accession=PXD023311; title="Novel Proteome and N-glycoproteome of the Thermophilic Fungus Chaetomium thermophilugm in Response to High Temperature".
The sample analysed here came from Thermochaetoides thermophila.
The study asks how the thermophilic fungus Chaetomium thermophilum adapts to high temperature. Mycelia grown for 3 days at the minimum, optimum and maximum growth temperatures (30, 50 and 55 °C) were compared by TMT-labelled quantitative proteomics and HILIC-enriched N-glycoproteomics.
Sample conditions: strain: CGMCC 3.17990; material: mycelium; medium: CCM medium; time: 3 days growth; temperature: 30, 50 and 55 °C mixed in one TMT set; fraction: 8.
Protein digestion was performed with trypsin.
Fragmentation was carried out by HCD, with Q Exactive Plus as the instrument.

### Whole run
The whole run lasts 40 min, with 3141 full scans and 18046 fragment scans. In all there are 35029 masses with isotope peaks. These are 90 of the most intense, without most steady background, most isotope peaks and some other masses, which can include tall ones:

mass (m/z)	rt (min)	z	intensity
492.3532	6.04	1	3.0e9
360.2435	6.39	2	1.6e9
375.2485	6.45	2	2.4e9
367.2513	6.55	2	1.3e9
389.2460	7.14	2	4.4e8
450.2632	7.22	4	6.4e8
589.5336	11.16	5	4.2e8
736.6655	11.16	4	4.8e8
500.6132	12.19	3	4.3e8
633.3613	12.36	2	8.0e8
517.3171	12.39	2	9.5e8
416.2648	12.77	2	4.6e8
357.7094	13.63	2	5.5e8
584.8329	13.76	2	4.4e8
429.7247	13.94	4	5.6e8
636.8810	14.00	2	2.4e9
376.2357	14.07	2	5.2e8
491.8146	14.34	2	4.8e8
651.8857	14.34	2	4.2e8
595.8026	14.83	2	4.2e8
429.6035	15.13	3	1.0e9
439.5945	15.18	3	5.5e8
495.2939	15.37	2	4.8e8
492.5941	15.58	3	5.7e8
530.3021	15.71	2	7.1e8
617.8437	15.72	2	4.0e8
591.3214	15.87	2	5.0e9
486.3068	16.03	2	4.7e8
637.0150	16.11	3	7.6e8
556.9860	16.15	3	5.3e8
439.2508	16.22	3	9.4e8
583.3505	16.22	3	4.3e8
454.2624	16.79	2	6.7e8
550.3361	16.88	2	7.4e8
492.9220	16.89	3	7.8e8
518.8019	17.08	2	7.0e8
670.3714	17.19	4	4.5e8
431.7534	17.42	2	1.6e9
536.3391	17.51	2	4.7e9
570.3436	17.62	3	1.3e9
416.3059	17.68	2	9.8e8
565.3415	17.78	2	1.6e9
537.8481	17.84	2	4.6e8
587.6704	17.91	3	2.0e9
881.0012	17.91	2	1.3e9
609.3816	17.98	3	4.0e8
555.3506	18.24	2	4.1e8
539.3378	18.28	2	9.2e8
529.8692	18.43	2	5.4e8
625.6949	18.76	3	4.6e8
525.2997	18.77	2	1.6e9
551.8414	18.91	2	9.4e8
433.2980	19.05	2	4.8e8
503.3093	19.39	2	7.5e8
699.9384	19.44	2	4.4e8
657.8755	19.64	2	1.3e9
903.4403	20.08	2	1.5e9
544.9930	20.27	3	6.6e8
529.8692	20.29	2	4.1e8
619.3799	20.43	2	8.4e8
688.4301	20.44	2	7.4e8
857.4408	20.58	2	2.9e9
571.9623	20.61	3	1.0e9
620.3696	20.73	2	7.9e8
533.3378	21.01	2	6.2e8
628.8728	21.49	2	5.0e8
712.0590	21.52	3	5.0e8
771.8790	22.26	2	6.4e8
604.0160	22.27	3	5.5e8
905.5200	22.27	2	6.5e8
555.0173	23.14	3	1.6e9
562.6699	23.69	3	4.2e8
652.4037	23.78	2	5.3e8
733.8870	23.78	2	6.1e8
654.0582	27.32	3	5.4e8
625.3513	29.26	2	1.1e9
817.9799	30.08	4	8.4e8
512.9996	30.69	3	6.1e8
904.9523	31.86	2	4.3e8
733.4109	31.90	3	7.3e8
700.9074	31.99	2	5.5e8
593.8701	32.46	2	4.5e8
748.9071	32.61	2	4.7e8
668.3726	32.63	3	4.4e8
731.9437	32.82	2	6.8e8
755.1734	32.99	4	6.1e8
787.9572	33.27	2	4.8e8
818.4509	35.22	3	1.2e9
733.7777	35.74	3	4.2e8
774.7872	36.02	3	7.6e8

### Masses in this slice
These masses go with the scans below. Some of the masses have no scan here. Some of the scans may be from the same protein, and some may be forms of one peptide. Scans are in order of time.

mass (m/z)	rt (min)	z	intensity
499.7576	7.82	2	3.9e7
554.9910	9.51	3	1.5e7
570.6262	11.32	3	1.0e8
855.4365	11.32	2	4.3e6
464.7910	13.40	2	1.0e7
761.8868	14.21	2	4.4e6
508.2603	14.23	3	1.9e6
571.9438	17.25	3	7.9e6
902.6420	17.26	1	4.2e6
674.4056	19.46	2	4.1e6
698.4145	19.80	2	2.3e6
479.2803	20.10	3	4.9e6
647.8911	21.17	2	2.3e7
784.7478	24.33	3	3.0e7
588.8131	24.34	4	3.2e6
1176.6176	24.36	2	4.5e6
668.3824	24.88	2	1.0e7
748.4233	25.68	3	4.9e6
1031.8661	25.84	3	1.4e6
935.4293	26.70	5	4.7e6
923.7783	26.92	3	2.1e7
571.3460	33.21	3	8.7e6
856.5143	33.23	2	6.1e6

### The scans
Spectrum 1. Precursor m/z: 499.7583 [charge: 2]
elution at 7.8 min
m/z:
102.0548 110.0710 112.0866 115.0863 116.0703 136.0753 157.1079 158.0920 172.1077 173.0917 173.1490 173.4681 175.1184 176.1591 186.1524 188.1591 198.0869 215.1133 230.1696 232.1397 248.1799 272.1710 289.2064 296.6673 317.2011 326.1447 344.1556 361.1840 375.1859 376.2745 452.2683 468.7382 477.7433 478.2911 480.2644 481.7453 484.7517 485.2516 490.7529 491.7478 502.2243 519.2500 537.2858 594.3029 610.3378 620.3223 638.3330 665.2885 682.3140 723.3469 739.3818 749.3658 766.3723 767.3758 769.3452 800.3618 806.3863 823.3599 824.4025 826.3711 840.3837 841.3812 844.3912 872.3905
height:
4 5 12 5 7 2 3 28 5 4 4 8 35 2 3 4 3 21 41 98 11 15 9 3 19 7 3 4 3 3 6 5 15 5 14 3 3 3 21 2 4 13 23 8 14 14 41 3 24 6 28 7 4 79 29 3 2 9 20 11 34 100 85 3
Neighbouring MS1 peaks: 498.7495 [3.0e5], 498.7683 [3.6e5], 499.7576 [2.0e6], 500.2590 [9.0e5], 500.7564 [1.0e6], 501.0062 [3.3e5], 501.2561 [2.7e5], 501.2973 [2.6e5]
Assignment: [+229.1629]-SYGTEGR 0.99
Peak assignments: 175.1184: y1, 232.1397: y2, 361.1840: y3, 519.2500: y5, 682.3140: y6, 317.2011: b1, 480.2644: b2, 537.2858: b3, 638.3330: b4, 767.3758: b5, 824.4025: b6, 157.1079: y1-H2O, 158.0920: y1-NH3, 215.1133: y2-NH3, 344.1556: y3-NH3, 502.2243: y5-NH3, 665.2885: y6-NH3, 620.3223: b4-H2O, 749.3658: b5-H2O, 806.3863: b6-H2O, 289.2064: a1, 452.2683: a2, 610.3378: a4, 739.3818: a5, 490.7529: precursor-H2O²⁺, 102.0548: imm E, 112.0866: imm R-NH3, 136.0753: imm Y, 230.1696: tag ion

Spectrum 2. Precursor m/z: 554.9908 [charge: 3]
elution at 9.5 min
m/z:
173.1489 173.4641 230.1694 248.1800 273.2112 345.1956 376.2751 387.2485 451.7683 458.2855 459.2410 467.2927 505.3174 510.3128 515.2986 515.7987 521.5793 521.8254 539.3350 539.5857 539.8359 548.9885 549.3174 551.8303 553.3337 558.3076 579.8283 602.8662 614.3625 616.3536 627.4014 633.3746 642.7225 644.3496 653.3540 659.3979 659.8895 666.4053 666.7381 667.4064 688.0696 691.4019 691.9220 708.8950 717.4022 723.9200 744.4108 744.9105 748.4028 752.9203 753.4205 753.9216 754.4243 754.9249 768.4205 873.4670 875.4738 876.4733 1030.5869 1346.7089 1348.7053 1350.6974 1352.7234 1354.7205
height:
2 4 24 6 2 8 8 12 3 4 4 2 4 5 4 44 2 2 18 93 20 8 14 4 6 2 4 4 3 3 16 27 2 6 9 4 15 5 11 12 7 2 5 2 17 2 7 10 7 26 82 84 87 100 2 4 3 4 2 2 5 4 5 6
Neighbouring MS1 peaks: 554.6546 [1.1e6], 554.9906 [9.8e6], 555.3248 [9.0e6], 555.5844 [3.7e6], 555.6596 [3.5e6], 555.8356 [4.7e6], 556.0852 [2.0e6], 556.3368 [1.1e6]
Assignment: [+229.1629]-DNVK[+229.1629]DQEK[+229.1629] 0.99
Peak assignments: 376.2751: y1, 505.3174: y2, 633.3746: y3, 748.4028: y4, 553.3337: y5²⁺, 602.8662: y6²⁺, 659.8895: y7²⁺, 345.1956: b1, 459.2410: b2, 558.3076: b3, 458.2855: b4²⁺, 1030.5869: b5, 515.7987: b5²⁺, 579.8283: b6²⁺, 644.3496: b7²⁺, 616.3536: y3-NH3, 548.9885: precursor-H2O³⁺, 549.3174: precursor-NH3³⁺, 230.1694: tag ion

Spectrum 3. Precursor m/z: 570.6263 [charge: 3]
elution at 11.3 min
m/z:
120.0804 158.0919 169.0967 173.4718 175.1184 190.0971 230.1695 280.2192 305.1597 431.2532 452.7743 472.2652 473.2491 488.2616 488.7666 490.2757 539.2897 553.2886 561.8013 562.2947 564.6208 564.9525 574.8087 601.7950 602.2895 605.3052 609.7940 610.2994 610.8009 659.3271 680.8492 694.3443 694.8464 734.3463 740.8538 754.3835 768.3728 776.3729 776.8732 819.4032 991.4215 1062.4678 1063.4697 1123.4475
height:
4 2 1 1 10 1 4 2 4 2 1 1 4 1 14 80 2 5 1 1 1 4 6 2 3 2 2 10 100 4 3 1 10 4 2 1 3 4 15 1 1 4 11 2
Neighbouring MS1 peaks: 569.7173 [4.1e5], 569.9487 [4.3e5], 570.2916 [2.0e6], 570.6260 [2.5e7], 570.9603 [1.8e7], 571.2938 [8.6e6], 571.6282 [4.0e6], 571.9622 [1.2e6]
Assignment: [+229.1629]-K[+229.1629]C[+57.0215]NDEDPAFR 0.99
Peak assignments: 175.1184: y1, 490.2757: y4, 605.3052: y5, 734.3463: y6, 1123.4475: y9, 431.2532: b3²⁺, 488.7666: b4²⁺, 553.2886: b5²⁺, 610.8009: b6²⁺, 659.3271: b7²⁺, 694.8464: b8²⁺, 768.3728: b9²⁺, 158.0919: y1-NH3, 305.1597: y2-NH3, 472.2652: y4-H2O, 473.2491: y4-NH3, 601.7950: b6-H2O²⁺, 602.2895: b6-NH3²⁺, 564.6208: precursor-H2O³⁺, 564.9525: precursor-NH3³⁺, 169.0967: int(PA), 120.0804: imm F, 230.1695: tag ion

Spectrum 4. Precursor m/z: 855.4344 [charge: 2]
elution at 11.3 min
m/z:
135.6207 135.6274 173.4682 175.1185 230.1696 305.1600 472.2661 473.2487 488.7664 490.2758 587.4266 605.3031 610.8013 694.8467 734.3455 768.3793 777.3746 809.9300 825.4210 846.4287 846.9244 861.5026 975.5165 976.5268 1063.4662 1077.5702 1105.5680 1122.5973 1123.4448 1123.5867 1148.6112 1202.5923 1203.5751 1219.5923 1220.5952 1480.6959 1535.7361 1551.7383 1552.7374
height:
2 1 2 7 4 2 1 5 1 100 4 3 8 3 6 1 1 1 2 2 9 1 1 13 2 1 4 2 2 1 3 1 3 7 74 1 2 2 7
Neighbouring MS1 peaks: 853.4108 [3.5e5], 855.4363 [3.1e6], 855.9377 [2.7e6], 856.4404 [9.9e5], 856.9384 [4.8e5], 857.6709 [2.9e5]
Same neutral mass as scan 3, in a different charge state and at about the same time. The peaks in common include scan 3's b6²⁺, b8²⁺, b9²⁺, y1, y4, y5, y6 and y9.
Assignment: [+229.1629]-K[+229.1629]C[+57.0215]NDEDPAFR 0.99
Peak assignments: 175.1185: y1, 490.2758: y4, 605.3031: y5, 734.3455: y6, 1123.4448: y9, 587.4266: b1, 861.5026: b3, 976.5268: b4, 1105.5680: b5, 1220.5952: b6, 610.8013: b6²⁺, 694.8467: b8²⁺, 768.3793: b9²⁺, 305.1600: y2-NH3, 472.2661: y4-H2O, 473.2487: y4-NH3, 1202.5923: b6-H2O, 1203.5751: b6-NH3, 1077.5702: a5, 846.4287: precursor-H2O²⁺, 846.9244: precursor-NH3²⁺, 230.1696: tag ion

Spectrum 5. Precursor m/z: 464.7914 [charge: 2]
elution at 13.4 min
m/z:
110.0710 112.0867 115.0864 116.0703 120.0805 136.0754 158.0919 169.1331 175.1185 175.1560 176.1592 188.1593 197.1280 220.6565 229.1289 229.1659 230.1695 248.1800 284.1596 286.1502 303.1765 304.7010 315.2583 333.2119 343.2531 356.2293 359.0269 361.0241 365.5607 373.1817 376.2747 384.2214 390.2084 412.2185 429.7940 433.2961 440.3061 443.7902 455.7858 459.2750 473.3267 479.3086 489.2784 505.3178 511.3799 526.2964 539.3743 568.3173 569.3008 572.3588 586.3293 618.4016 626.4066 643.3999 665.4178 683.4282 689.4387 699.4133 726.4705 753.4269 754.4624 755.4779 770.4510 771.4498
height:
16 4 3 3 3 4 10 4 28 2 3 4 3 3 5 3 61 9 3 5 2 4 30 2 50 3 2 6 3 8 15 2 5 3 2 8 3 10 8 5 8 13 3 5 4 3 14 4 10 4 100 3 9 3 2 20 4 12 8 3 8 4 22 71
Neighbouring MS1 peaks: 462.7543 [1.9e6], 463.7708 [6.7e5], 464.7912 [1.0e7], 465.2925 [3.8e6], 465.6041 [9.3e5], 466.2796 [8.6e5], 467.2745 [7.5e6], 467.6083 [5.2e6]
Assignment: [+229.1629]-LPVSGAR 0.99
Peak assignments: 175.1185: y1, 303.1765: y3, 390.2084: y4, 489.2784: y5, 586.3293: y6, 343.2531: b1, 440.3061: b2, 539.3743: b3, 626.4066: b4, 683.4282: b5, 754.4624: b6, 158.0919: y1-NH3, 229.1289: y2-NH3, 286.1502: y3-NH3, 373.1817: y4-NH3, 568.3173: y6-H2O, 569.3008: y6-NH3, 665.4178: b5-H2O, 315.2583: a1, 511.3799: a3, 726.4705: a6, 455.7858: precursor-H2O²⁺, 169.1331: int(PV-CO), 197.1280: int(PV), 284.1596: int(PVS), 412.2185: int(PVSGA), 112.0867: imm R-NH3, 230.1695: tag ion

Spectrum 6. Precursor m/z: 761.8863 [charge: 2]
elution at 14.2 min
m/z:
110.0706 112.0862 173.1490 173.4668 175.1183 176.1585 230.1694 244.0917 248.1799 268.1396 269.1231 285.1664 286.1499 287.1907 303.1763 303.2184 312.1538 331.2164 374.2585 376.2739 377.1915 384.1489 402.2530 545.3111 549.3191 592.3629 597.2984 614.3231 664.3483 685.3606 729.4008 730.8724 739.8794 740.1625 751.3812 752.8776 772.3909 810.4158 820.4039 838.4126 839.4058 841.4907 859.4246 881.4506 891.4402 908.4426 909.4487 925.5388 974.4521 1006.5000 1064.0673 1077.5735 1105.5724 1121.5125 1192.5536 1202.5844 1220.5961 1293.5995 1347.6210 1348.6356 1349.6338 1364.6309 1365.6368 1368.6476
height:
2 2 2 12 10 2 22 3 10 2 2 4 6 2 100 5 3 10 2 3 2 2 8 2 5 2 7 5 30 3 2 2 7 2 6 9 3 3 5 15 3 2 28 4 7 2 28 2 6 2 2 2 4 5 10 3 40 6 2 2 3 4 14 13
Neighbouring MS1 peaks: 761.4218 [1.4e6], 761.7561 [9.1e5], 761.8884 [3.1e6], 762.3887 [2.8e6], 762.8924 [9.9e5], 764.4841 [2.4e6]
Assignment: [+229.1629]-TAFDSSAPVDQR 0.99
Peak assignments: 175.1183: y1, 303.1763: y2, 614.3231: y5, 685.3606: y6, 772.3909: y7, 859.4246: y8, 974.4521: y9, 1121.5125: y10, 1192.5536: y11, 331.2164: b1, 402.2530: b2, 549.3191: b3, 664.3483: b4, 751.3812: b5, 838.4126: b6, 909.4487: b7, 1006.5000: b8, 1105.5724: b9, 1220.5961: b10, 285.1664: y2-H2O, 286.1499: y2-NH3, 597.2984: y5-NH3, 820.4039: b6-H2O, 891.4402: b7-H2O, 1202.5844: b10-H2O, 303.2184: a1, 374.2585: a2, 810.4158: a6, 881.4506: a7, 1077.5735: a9, 752.8776: precursor-H2O²⁺, 244.0917: int(DQ), 312.1538: int(PVD), 112.0862: imm R-NH3, 230.1694: tag ion

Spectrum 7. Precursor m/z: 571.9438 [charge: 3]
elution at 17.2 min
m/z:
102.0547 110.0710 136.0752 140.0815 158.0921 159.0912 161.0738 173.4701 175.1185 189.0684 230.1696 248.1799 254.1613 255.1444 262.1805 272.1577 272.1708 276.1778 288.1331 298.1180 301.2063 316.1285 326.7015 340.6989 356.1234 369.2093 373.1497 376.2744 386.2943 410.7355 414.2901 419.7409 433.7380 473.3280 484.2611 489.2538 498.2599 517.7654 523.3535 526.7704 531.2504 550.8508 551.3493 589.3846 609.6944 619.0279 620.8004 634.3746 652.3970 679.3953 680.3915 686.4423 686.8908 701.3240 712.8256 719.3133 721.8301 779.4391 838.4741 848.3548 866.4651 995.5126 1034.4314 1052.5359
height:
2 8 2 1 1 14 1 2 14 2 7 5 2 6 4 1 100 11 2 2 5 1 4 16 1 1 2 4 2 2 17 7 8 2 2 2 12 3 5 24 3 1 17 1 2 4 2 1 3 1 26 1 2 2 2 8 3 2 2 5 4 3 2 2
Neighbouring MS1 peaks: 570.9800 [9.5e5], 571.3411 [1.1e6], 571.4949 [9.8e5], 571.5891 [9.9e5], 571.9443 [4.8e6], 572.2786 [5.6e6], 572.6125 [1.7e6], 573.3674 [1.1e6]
Assignment: [+229.1629]-ALHEWEGMGSDPR 0.99
Peak assignments: 175.1185: y1, 272.1708: y2, 531.2504: y5, 719.3133: y7, 848.3548: y8, 1034.4314: y9, 301.2063: b1, 414.2901: b2, 551.3493: b3, 276.1778: b3²⁺, 680.3915: b4, 340.6989: b4²⁺, 866.4651: b5, 433.7380: b5²⁺, 995.5126: b6, 498.2599: b6²⁺, 1052.5359: b7, 526.7704: b7²⁺, 620.8004: b9²⁺, 721.8301: b11²⁺, 158.0921: y1-NH3, 254.1613: y2-H2O, 255.1444: y2-NH3, 489.2538: b6-H2O²⁺, 517.7654: b7-H2O²⁺, 712.8256: b11-H2O²⁺, 386.2943: a2, 523.3535: a3, 652.3970: a4, 838.4741: a5, 161.0738: int(GM-CO), 189.0684: int(GM), 288.1331: int(EW-CO), 298.1180: int(EW-H2O), 316.1285: int(EW), 373.1497: int(WEG), 102.0547: imm E, 110.0710: imm H, 159.0912: imm W, 230.1696: tag ion

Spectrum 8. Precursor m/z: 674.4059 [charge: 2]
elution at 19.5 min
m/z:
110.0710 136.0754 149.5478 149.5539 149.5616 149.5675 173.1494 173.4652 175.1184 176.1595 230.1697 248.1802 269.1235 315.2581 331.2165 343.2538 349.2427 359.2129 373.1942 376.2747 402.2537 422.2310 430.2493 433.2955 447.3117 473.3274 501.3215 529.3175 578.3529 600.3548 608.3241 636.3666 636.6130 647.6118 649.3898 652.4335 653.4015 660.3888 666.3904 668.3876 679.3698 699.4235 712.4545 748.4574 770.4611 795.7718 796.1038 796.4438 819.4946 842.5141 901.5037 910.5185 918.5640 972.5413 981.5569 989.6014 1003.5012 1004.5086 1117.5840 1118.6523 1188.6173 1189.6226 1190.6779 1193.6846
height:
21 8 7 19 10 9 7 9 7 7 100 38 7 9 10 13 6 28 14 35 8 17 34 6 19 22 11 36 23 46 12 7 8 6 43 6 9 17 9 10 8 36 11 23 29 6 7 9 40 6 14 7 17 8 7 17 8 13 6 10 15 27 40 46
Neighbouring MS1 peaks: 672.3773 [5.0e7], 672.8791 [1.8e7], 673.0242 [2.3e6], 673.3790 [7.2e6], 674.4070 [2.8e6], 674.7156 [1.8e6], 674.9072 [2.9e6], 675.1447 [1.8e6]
Assignment: [+229.1629]-EAVAVAMAK[+229.1629] 0.99
Peak assignments: 376.2747: y1, 447.3117: y2, 578.3529: y3, 649.3898: y4, 748.4574: y5, 819.4946: y6, 918.5640: y7, 989.6014: y8, 359.2129: b1, 430.2493: b2, 529.3175: b3, 600.3548: b4, 699.4235: b5, 770.4611: b6, 901.5037: b7, 972.5413: b8, 331.2165: a1, 402.2537: a2, 501.3215: a3, 230.1697: tag ion

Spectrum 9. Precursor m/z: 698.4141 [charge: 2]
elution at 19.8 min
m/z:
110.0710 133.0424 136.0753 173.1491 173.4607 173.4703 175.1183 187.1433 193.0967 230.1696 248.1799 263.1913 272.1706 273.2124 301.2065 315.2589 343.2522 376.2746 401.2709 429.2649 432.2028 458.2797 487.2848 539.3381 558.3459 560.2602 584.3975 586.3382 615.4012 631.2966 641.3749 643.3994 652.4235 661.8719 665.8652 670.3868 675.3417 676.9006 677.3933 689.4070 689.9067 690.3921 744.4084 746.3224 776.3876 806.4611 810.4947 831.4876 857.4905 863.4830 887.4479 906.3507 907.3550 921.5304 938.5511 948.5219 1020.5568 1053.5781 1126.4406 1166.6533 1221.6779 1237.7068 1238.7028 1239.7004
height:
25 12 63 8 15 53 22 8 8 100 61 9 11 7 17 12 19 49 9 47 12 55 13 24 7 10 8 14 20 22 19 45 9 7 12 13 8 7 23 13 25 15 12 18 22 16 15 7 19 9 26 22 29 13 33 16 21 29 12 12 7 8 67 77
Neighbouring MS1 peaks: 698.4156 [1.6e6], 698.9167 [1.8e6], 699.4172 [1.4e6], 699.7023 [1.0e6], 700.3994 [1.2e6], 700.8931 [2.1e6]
Assignment: [+229.1629]-LDQGTLYK[+229.1629] 0.99
Peak assignments: 376.2746: y1, 539.3381: y2, 652.4235: y3, 810.4947: y5, 938.5511: y6, 1053.5781: y7, 343.2522: b1, 458.2797: b2, 586.3382: b3, 744.4084: b5, 857.4905: b6, 1020.5568: b7, 921.5304: y6-NH3, 315.2589: a1, 558.3459: a3, 689.4070: precursor-H2O²⁺, 689.9067: precursor-NH3²⁺, 136.0753: imm Y, 230.1696: tag ion

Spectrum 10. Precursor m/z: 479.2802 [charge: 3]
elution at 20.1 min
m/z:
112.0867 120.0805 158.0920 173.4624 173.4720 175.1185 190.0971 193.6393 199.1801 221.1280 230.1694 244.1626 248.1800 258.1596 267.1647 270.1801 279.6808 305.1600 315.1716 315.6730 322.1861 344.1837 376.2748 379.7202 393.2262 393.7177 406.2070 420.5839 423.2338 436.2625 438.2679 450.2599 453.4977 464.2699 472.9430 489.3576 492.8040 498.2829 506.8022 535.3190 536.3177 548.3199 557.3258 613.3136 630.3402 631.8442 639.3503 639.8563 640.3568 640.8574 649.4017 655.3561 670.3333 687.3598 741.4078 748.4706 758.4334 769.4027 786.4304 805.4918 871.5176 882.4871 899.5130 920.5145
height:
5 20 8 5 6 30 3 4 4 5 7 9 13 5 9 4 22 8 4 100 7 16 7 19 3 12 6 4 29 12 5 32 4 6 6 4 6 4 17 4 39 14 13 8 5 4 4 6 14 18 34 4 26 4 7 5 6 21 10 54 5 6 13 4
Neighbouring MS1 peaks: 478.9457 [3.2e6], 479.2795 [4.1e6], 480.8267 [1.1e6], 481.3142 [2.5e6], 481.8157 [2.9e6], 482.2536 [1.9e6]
Assignment: [+229.1629]-REDGVLITFR as its M+1 isotope 0.99
Peak assignments: 175.1185: y1, 322.1861: y2, 423.2338: y3, 536.3177: y4, 649.4017: y5, 748.4706: y6, 805.4918: y7, 920.5145: y8, 193.6393: b1²⁺, 258.1596: b2²⁺, 630.3402: b3, 315.6730: b3²⁺, 687.3598: b4, 344.1837: b4²⁺, 786.4304: b5, 393.7177: b5²⁺, 899.5130: b6, 450.2599: b6²⁺, 506.8022: b7²⁺, 557.3258: b8²⁺, 158.0920: y1-NH3, 305.1600: y2-NH3, 406.2070: y3-NH3, 498.2829: b2-NH3, 613.3136: b3-NH3, 670.3333: b4-NH3, 769.4027: b5-NH3, 882.4871: b6-NH3, 548.3199: b8-H2O²⁺, 758.4334: a5, 871.5176: a6, 472.9430: precursor-H2O³⁺, 270.1801: int(GVL), 112.0867: imm R-NH3, 120.0805: imm F, 230.1694: tag ion

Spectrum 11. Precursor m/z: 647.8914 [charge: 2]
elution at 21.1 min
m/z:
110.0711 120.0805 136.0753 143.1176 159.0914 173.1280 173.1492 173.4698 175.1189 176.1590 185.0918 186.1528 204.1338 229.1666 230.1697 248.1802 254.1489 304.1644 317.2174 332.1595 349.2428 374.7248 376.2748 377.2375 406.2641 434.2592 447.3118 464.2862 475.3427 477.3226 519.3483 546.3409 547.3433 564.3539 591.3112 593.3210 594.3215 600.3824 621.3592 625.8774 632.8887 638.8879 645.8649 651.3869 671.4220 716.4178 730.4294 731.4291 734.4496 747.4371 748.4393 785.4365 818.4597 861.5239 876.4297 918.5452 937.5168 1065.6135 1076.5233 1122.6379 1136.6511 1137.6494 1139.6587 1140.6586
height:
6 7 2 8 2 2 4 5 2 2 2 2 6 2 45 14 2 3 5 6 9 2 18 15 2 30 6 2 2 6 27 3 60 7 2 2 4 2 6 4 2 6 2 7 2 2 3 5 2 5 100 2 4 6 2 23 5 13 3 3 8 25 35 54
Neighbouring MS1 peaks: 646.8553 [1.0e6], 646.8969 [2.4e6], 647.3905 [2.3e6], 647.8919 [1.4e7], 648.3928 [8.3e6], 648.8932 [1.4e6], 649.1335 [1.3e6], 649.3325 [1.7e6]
Assignment: [+229.1629]-FGLPSSTK[+229.1629] 0.99
Peak assignments: 376.2748: y1, 477.3226: y2, 564.3539: y3, 651.3869: y4, 748.4393: y5, 374.7248: y5²⁺, 861.5239: y6, 918.5452: y7, 377.2375: b1, 434.2592: b2, 547.3433: b3, 731.4291: b5, 818.4597: b6, 546.3409: y3-H2O, 730.4294: y5-H2O, 349.2428: a1, 406.2641: a2, 519.3483: a3, 638.8879: precursor-H2O²⁺, 185.0918: int(PS), 120.0805: imm F, 230.1697: tag ion

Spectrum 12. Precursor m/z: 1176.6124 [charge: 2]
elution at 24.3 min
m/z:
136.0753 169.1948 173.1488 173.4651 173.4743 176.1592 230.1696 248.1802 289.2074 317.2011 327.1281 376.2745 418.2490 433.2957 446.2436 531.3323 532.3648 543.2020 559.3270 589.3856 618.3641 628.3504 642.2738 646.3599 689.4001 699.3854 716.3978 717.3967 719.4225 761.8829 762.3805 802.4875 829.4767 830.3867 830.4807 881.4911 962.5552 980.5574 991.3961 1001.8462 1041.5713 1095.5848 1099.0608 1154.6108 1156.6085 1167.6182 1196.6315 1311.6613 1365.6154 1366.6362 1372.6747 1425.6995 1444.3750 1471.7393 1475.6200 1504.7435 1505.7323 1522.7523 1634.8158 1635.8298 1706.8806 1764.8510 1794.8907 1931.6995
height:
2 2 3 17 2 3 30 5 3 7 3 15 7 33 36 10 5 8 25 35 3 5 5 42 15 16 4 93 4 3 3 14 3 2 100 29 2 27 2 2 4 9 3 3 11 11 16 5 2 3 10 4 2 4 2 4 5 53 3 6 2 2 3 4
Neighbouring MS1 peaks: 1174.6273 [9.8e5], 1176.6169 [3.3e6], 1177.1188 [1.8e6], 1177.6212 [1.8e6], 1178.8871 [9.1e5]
Assignment: [+229.1629]-SEISALPNDTDVYEGVGK[+229.1629] 0.99
Peak assignments: 376.2745: y1, 433.2957: y2, 532.3648: y3, 589.3856: y4, 881.4911: y6, 980.5574: y7, 1095.5848: y8, 1196.6315: y9, 1311.6613: y10, 1425.6995: y11, 1522.7523: y12, 761.8829: y12²⁺, 1635.8298: y13, 1706.8806: y14, 317.2011: b1, 446.2436: b2, 559.3270: b3, 646.3599: b4, 717.3967: b5, 830.4807: b6, 1041.5713: b8, 1156.6085: b9, 1372.6747: b11, 1471.7393: b12, 1634.8158: b13, 962.5552: y7-H2O, 1504.7435: y12-H2O, 1505.7323: y12-NH3, 628.3504: b4-H2O, 699.3854: b5-H2O, 289.2074: a1, 418.2490: a2, 531.3323: a3, 618.3641: a4, 689.4001: a5, 802.4875: a6, 1167.6182: precursor-H2O²⁺, 327.1281: int(PND), 543.2020: int(PNDTD), 642.2738: int(PNDTDV), 136.0753: imm Y, 230.1696: tag ion, 762.3805: y12²⁺ iso1

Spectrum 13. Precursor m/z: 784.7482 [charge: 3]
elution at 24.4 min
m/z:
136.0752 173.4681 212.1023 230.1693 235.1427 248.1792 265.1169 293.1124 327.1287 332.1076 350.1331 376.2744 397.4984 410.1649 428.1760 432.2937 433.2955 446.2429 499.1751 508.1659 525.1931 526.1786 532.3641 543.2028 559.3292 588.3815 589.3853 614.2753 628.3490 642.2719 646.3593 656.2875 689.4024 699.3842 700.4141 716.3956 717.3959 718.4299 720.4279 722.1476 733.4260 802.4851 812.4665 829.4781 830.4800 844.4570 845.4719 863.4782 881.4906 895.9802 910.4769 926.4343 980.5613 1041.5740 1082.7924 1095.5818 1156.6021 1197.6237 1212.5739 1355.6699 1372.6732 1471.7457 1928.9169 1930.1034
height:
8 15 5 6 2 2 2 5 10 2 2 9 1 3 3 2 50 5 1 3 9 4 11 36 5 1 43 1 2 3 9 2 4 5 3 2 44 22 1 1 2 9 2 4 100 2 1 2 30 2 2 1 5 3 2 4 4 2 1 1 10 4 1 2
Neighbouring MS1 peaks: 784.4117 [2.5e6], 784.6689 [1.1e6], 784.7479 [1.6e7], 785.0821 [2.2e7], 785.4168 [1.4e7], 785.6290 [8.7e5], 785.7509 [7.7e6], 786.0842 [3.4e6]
The same neutral mass as scan 12, at another charge and at about the same time. The peaks in common include that scan's b12, y1, y2, y3, y4, y6, y7 and y8.
Assignment: [+229.1629]-SEISALPNDTDVYEGVGK[+229.1629] 0.99
Peak assignments: 376.2744: y1, 433.2955: y2, 532.3641: y3, 589.3853: y4, 718.4299: y5, 881.4906: y6, 980.5613: y7, 1095.5818: y8, 446.2429: b2, 559.3292: b3, 646.3593: b4, 717.3959: b5, 830.4800: b6, 1041.5740: b8, 1156.6021: b9, 1372.6732: b11, 1471.7457: b12, 700.4141: y5-H2O, 863.4782: y6-H2O, 628.3490: b4-H2O, 699.3842: b5-H2O, 812.4665: b6-H2O, 689.4024: a5, 802.4851: a6, 212.1023: int(PN), 265.1169: int(YE-CO), 293.1124: int(YE), 327.1287: int(PND), 332.1076: int(DTD), 350.1331: int(YEG), 428.1760: int(PNDT), 543.2028: int(PNDTD), 642.2719: int(PNDTDV), 136.0752: imm Y, 230.1693: tag ion

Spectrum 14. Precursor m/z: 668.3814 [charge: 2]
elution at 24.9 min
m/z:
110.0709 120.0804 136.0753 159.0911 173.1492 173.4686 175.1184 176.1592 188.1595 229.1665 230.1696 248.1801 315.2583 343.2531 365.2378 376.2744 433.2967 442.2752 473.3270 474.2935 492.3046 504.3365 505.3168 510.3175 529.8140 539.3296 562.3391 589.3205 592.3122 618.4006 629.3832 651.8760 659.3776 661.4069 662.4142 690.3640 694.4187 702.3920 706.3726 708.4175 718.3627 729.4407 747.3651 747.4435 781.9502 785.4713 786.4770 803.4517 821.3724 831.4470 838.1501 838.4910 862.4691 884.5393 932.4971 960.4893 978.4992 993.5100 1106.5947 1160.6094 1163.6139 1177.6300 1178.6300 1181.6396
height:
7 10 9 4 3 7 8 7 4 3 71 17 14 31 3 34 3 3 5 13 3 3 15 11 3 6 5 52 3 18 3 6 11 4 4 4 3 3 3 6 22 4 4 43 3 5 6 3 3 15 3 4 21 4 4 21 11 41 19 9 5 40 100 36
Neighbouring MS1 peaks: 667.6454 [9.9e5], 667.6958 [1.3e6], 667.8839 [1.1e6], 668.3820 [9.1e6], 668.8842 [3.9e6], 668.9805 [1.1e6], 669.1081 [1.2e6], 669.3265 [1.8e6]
Assignment: [+229.1629]-LMDELEK[+229.1629] 0.99
Peak assignments: 376.2744: y1, 505.3168: y2, 618.4006: y3, 747.4435: y4, 862.4691: y5, 993.5100: y6, 343.2531: b1, 474.2935: b2, 589.3205: b3, 718.3627: b4, 831.4470: b5, 960.4893: b6, 315.2583: a1, 690.3640: a4, 803.4517: a5, 932.4971: a6, 659.3776: precursor-H2O²⁺, 230.1696: tag ion

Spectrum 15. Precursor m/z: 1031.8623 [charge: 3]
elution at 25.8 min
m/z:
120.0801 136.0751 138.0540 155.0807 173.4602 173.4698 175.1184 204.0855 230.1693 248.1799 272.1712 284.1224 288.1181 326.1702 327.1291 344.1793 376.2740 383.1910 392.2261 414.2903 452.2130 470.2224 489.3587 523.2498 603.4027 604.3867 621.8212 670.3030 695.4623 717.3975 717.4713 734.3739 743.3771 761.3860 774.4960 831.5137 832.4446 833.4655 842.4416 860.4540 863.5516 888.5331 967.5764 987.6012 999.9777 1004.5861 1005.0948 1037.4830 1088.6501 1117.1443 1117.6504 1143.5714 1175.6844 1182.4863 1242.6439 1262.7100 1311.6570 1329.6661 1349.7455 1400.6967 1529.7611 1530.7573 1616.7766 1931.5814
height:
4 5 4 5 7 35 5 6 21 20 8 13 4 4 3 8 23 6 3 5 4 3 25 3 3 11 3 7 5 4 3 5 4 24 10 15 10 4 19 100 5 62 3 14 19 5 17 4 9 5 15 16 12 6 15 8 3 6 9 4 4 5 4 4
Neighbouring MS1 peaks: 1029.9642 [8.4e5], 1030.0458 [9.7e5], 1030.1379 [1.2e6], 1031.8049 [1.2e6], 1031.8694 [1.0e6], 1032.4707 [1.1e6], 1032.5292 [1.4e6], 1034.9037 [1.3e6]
Assignment: [+229.1629]-LDESSVPGEVSAESGASSSTVGGGLDLK[+229.1629] 0.99
Peak assignments: 376.2740: y1, 489.3587: y2, 604.3867: y3, 717.4713: y4, 774.4960: y5, 831.5137: y6, 888.5331: y7, 987.6012: y8, 1088.6501: y9, 1175.6844: y10, 1262.7100: y11, 1349.7455: y12, 761.3860: b5, 860.4540: b6, 1143.5714: b9, 1242.6439: b10, 1329.6661: b11, 1400.6967: b12, 1529.7611: b13, 1616.7766: b14, 743.3771: b5-H2O, 842.4416: b6-H2O, 1311.6570: b11-H2O, 155.0807: int(PG), 284.1224: int(PGE), 288.1181: int(SAE), 383.1910: int(VPGE), 470.2224: int(PGEVS), 230.1693: tag ion, 1530.7573: b13 iso1

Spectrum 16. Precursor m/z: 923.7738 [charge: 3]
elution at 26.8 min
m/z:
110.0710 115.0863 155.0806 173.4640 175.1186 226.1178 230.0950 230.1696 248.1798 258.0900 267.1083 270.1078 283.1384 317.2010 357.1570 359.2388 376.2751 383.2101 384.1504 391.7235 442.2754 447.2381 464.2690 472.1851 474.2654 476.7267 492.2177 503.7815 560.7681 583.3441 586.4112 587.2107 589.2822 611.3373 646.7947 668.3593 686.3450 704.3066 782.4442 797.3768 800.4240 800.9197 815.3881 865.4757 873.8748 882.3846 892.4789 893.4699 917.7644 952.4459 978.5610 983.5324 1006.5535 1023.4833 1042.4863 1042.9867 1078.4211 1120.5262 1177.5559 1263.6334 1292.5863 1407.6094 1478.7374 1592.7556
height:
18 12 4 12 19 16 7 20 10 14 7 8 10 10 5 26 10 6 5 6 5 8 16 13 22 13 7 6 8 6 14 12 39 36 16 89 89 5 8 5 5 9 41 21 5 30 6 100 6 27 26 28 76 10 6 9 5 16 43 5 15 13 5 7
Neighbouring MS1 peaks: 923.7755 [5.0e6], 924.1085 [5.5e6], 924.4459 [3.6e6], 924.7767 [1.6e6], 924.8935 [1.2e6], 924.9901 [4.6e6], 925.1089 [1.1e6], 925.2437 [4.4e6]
Assignment: [+229.1629]-SFFGPQLPC[+57.0215]VDN[+0.9840]GPAHEPDDALR 0.99
Peak assignments: 175.1186: y1, 359.2388: y3, 474.2654: y4, 686.3450: y6, 815.3881: y7, 952.4459: y8, 476.7267: y8²⁺, 1023.4833: y9, 1120.5262: y10, 560.7681: y10²⁺, 1177.5559: y11, 589.2822: y11²⁺, 1292.5863: y12, 646.7947: y12²⁺, 1407.6094: y13, 704.3066: y13²⁺, 882.3846: y16²⁺, 317.2010: b1, 464.2690: b2, 611.3373: b3, 668.3593: b4, 893.4699: b6, 1006.5535: b7, 1263.6334: b9, 1592.7556: b12, 1042.4863: b17²⁺, 797.3768: y7-H2O, 873.8748: y16-NH3²⁺, 583.3441: a3, 865.4757: a6, 978.5610: a7, 917.7644: precursor-H2O³⁺, 155.0806: int(GP), 226.1178: int(PQ), 230.0950: int(PC[+57.0215]-CO), 258.0900: int(PC[+57.0215]), 267.1083: int(HE), 270.1078: int(N[+0.9840]GP), 283.1384: int(GPQ), 357.1570: int(PC[+57.0215]V), 472.1851: int(PC[+57.0215]VD), 587.2107: int(PC[+57.0215]VDN[+0.9840]), 110.0710: imm H, 230.1696: tag ion, 1042.9867: b17²⁺ iso1

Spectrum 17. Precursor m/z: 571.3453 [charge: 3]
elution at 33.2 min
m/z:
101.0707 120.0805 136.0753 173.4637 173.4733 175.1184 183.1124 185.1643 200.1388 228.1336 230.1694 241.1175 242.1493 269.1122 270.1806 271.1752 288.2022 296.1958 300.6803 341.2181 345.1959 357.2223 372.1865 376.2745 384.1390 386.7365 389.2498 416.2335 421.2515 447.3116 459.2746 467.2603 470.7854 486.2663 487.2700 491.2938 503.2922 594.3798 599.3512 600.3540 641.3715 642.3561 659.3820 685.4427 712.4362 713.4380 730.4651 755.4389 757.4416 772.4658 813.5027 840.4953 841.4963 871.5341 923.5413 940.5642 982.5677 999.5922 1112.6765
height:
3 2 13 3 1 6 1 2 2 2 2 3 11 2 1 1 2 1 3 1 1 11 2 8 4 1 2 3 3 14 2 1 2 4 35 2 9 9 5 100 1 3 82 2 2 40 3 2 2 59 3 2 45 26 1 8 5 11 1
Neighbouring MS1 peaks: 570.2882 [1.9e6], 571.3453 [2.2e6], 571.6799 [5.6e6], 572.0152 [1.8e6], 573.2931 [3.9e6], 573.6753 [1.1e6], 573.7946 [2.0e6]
Assignment: [+229.1629]-DAAILQVLGVNTIR 0.99
Peak assignments: 175.1184: y1, 288.2022: y2, 389.2498: y3, 503.2922: y4, 659.3820: y6, 772.4658: y7, 386.7365: y7²⁺, 871.5341: y8, 999.5922: y9, 1112.6765: y10, 345.1959: b1, 416.2335: b2, 487.2700: b3, 600.3540: b4, 713.4380: b5, 841.4963: b6, 940.5642: b7, 271.1752: y2-NH3, 486.2663: y4-NH3, 641.3715: y6-H2O, 642.3561: y6-NH3, 755.4389: y7-NH3, 982.5677: y9-NH3, 491.2938: y9-H2O²⁺, 923.5413: b7-NH3, 459.2746: a3, 685.4427: a5, 813.5027: a6, 200.1388: int(QV-CO), 228.1336: int(QV), 242.1493: int(LQ), 270.1806: int(VLG), 341.2181: int(LQV), 372.1865: int(GVNT), 101.0707: imm Q, 230.1694: tag ion

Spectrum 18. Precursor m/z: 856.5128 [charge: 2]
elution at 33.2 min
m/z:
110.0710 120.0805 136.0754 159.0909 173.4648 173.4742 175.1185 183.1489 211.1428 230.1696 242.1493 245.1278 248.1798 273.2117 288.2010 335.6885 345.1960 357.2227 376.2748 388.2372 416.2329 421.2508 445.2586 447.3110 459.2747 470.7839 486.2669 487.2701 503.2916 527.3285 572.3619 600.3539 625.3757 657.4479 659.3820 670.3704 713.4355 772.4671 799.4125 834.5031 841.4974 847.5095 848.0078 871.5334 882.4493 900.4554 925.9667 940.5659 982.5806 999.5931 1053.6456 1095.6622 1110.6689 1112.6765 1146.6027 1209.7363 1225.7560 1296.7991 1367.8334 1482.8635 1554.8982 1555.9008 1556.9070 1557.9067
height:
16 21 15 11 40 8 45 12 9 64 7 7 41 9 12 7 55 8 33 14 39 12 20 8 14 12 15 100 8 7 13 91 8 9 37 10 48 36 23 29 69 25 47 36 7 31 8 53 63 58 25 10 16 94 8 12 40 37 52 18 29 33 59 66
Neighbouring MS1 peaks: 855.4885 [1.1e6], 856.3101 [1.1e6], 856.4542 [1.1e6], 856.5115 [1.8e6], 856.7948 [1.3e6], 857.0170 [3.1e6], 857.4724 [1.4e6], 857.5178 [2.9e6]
The same neutral mass as scan 17, in a different charge state and at about the same time. Shared peaks include that scan's y1, y2, y4, y6, y7, y8, y9 and y10.
Assignment: [+229.1629]-DAAILQVLGVNTIR 0.99
Peak assignments: 175.1185: y1, 288.2010: y2, 503.2916: y4, 659.3820: y6, 772.4671: y7, 871.5334: y8, 999.5931: y9, 1112.6765: y10, 1225.7560: y11, 1296.7991: y12, 1367.8334: y13, 345.1960: b1, 416.2329: b2, 487.2701: b3, 600.3539: b4, 713.4355: b5, 841.4974: b6, 940.5659: b7, 1053.6456: b8, 1110.6689: b9, 1209.7363: b10, 486.2669: y4-NH3, 388.2372: a2, 459.2747: a3, 572.3619: a4, 847.5095: precursor-H2O²⁺, 848.0078: precursor-NH3²⁺, 242.1493: int(LQ), 230.1696: tag ion

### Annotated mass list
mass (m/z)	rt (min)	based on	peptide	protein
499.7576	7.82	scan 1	[+229.1629]-SYGTEGR	Uncharacterized protein (G0RZ59)
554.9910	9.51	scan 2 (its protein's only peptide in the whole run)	[+229.1629]-DNVK[+229.1629]DQEK[+229.1629]	Terpene cyclase/mutase family member (G0S783) (rests on one peptide)
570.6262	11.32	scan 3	[+229.1629]-K[+229.1629]C[+57.0215]NDEDPAFR	Hedgehog receptor-like protein (G0SAS3)
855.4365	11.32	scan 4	[+229.1629]-K[+229.1629]C[+57.0215]NDEDPAFR	Hedgehog receptor-like protein (G0SAS3)
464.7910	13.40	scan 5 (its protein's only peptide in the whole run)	[+229.1629]-LPVSGAR	Uncharacterized protein (G0S8T3) (rests on one peptide)
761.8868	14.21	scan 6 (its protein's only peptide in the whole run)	[+229.1629]-TAFDSSAPVDQR	Tyrosine-protein phosphatase-like protein (G0S275) (rests on one peptide)
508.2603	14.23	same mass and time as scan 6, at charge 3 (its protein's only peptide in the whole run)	[+229.1629]-TAFDSSAPVDQR	Tyrosine-protein phosphatase-like protein (G0S275) (rests on one peptide)
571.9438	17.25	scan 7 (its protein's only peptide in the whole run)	[+229.1629]-ALHEWEGMGSDPR	Acyl-CoA thioesterase-like protein (G0S1V0) (rests on one peptide)
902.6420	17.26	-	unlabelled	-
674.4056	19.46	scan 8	[+229.1629]-EAVAVAMAK[+229.1629]	Uncharacterized protein (G0RZ59)
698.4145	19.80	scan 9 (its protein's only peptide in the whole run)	[+229.1629]-LDQGTLYK[+229.1629]	Uncharacterized protein (G0SBP0) (rests on one peptide)
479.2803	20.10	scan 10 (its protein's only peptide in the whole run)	[+229.1629]-REDGVLITFR as its M+1 isotope	Uncharacterized protein (G0SAN6) (rests on one peptide)
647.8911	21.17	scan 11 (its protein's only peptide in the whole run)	[+229.1629]-FGLPSSTK[+229.1629]	Putative transporter protein (G0S8L5) (rests on one peptide)
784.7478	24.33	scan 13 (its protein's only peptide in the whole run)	[+229.1629]-SEISALPNDTDVYEGVGK[+229.1629]	Uncharacterized protein (G0RZI1) (rests on one peptide)
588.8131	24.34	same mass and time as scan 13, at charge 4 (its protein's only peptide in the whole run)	[+229.1629]-SEISALPNDTDVYEGVGK[+229.1629]	Uncharacterized protein (G0RZI1) (rests on one peptide)
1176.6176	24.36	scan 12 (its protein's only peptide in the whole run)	[+229.1629]-SEISALPNDTDVYEGVGK[+229.1629]	Uncharacterized protein (G0RZI1) (rests on one peptide)
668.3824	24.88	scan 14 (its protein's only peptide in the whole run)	[+229.1629]-LMDELEK[+229.1629]	GET1 (rests on one peptide)
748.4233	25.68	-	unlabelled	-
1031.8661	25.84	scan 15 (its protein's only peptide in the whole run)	[+229.1629]-LDESSVPGEVSAESGASSSTVGGGLDLK[+229.1629]	Putative K(+)/H(+) antiporter protein (G0SA69) (rests on one peptide)
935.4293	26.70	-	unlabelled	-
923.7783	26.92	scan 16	[+229.1629]-SFFGPQLPC[+57.0215]VDN[+0.9840]GPAHEPDDALR	Hedgehog receptor-like protein (G0SAS3)
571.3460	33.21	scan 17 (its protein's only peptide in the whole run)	[+229.1629]-DAAILQVLGVNTIR	1,3-beta-glucanosyltransferase (G0S249) (rests on one peptide)
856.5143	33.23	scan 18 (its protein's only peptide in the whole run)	[+229.1629]-DAAILQVLGVNTIR	1,3-beta-glucanosyltransferase (G0S249) (rests on one peptide)

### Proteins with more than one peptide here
- Scans 1 and 8: 2 peptides of Uncharacterized protein (CTHT_0001800, G0RZ59, Chaetomium thermophilum). These scans cover residues 40-46 and 380-388 of its 588 residues.
- Scans 3, 4 and 16: 2 peptides of Hedgehog receptor-like protein (CTHT_0043300, G0SAS3, Chaetomium thermophilum). These scans cover residues 53-75 and 236-245 of its 1313 residues.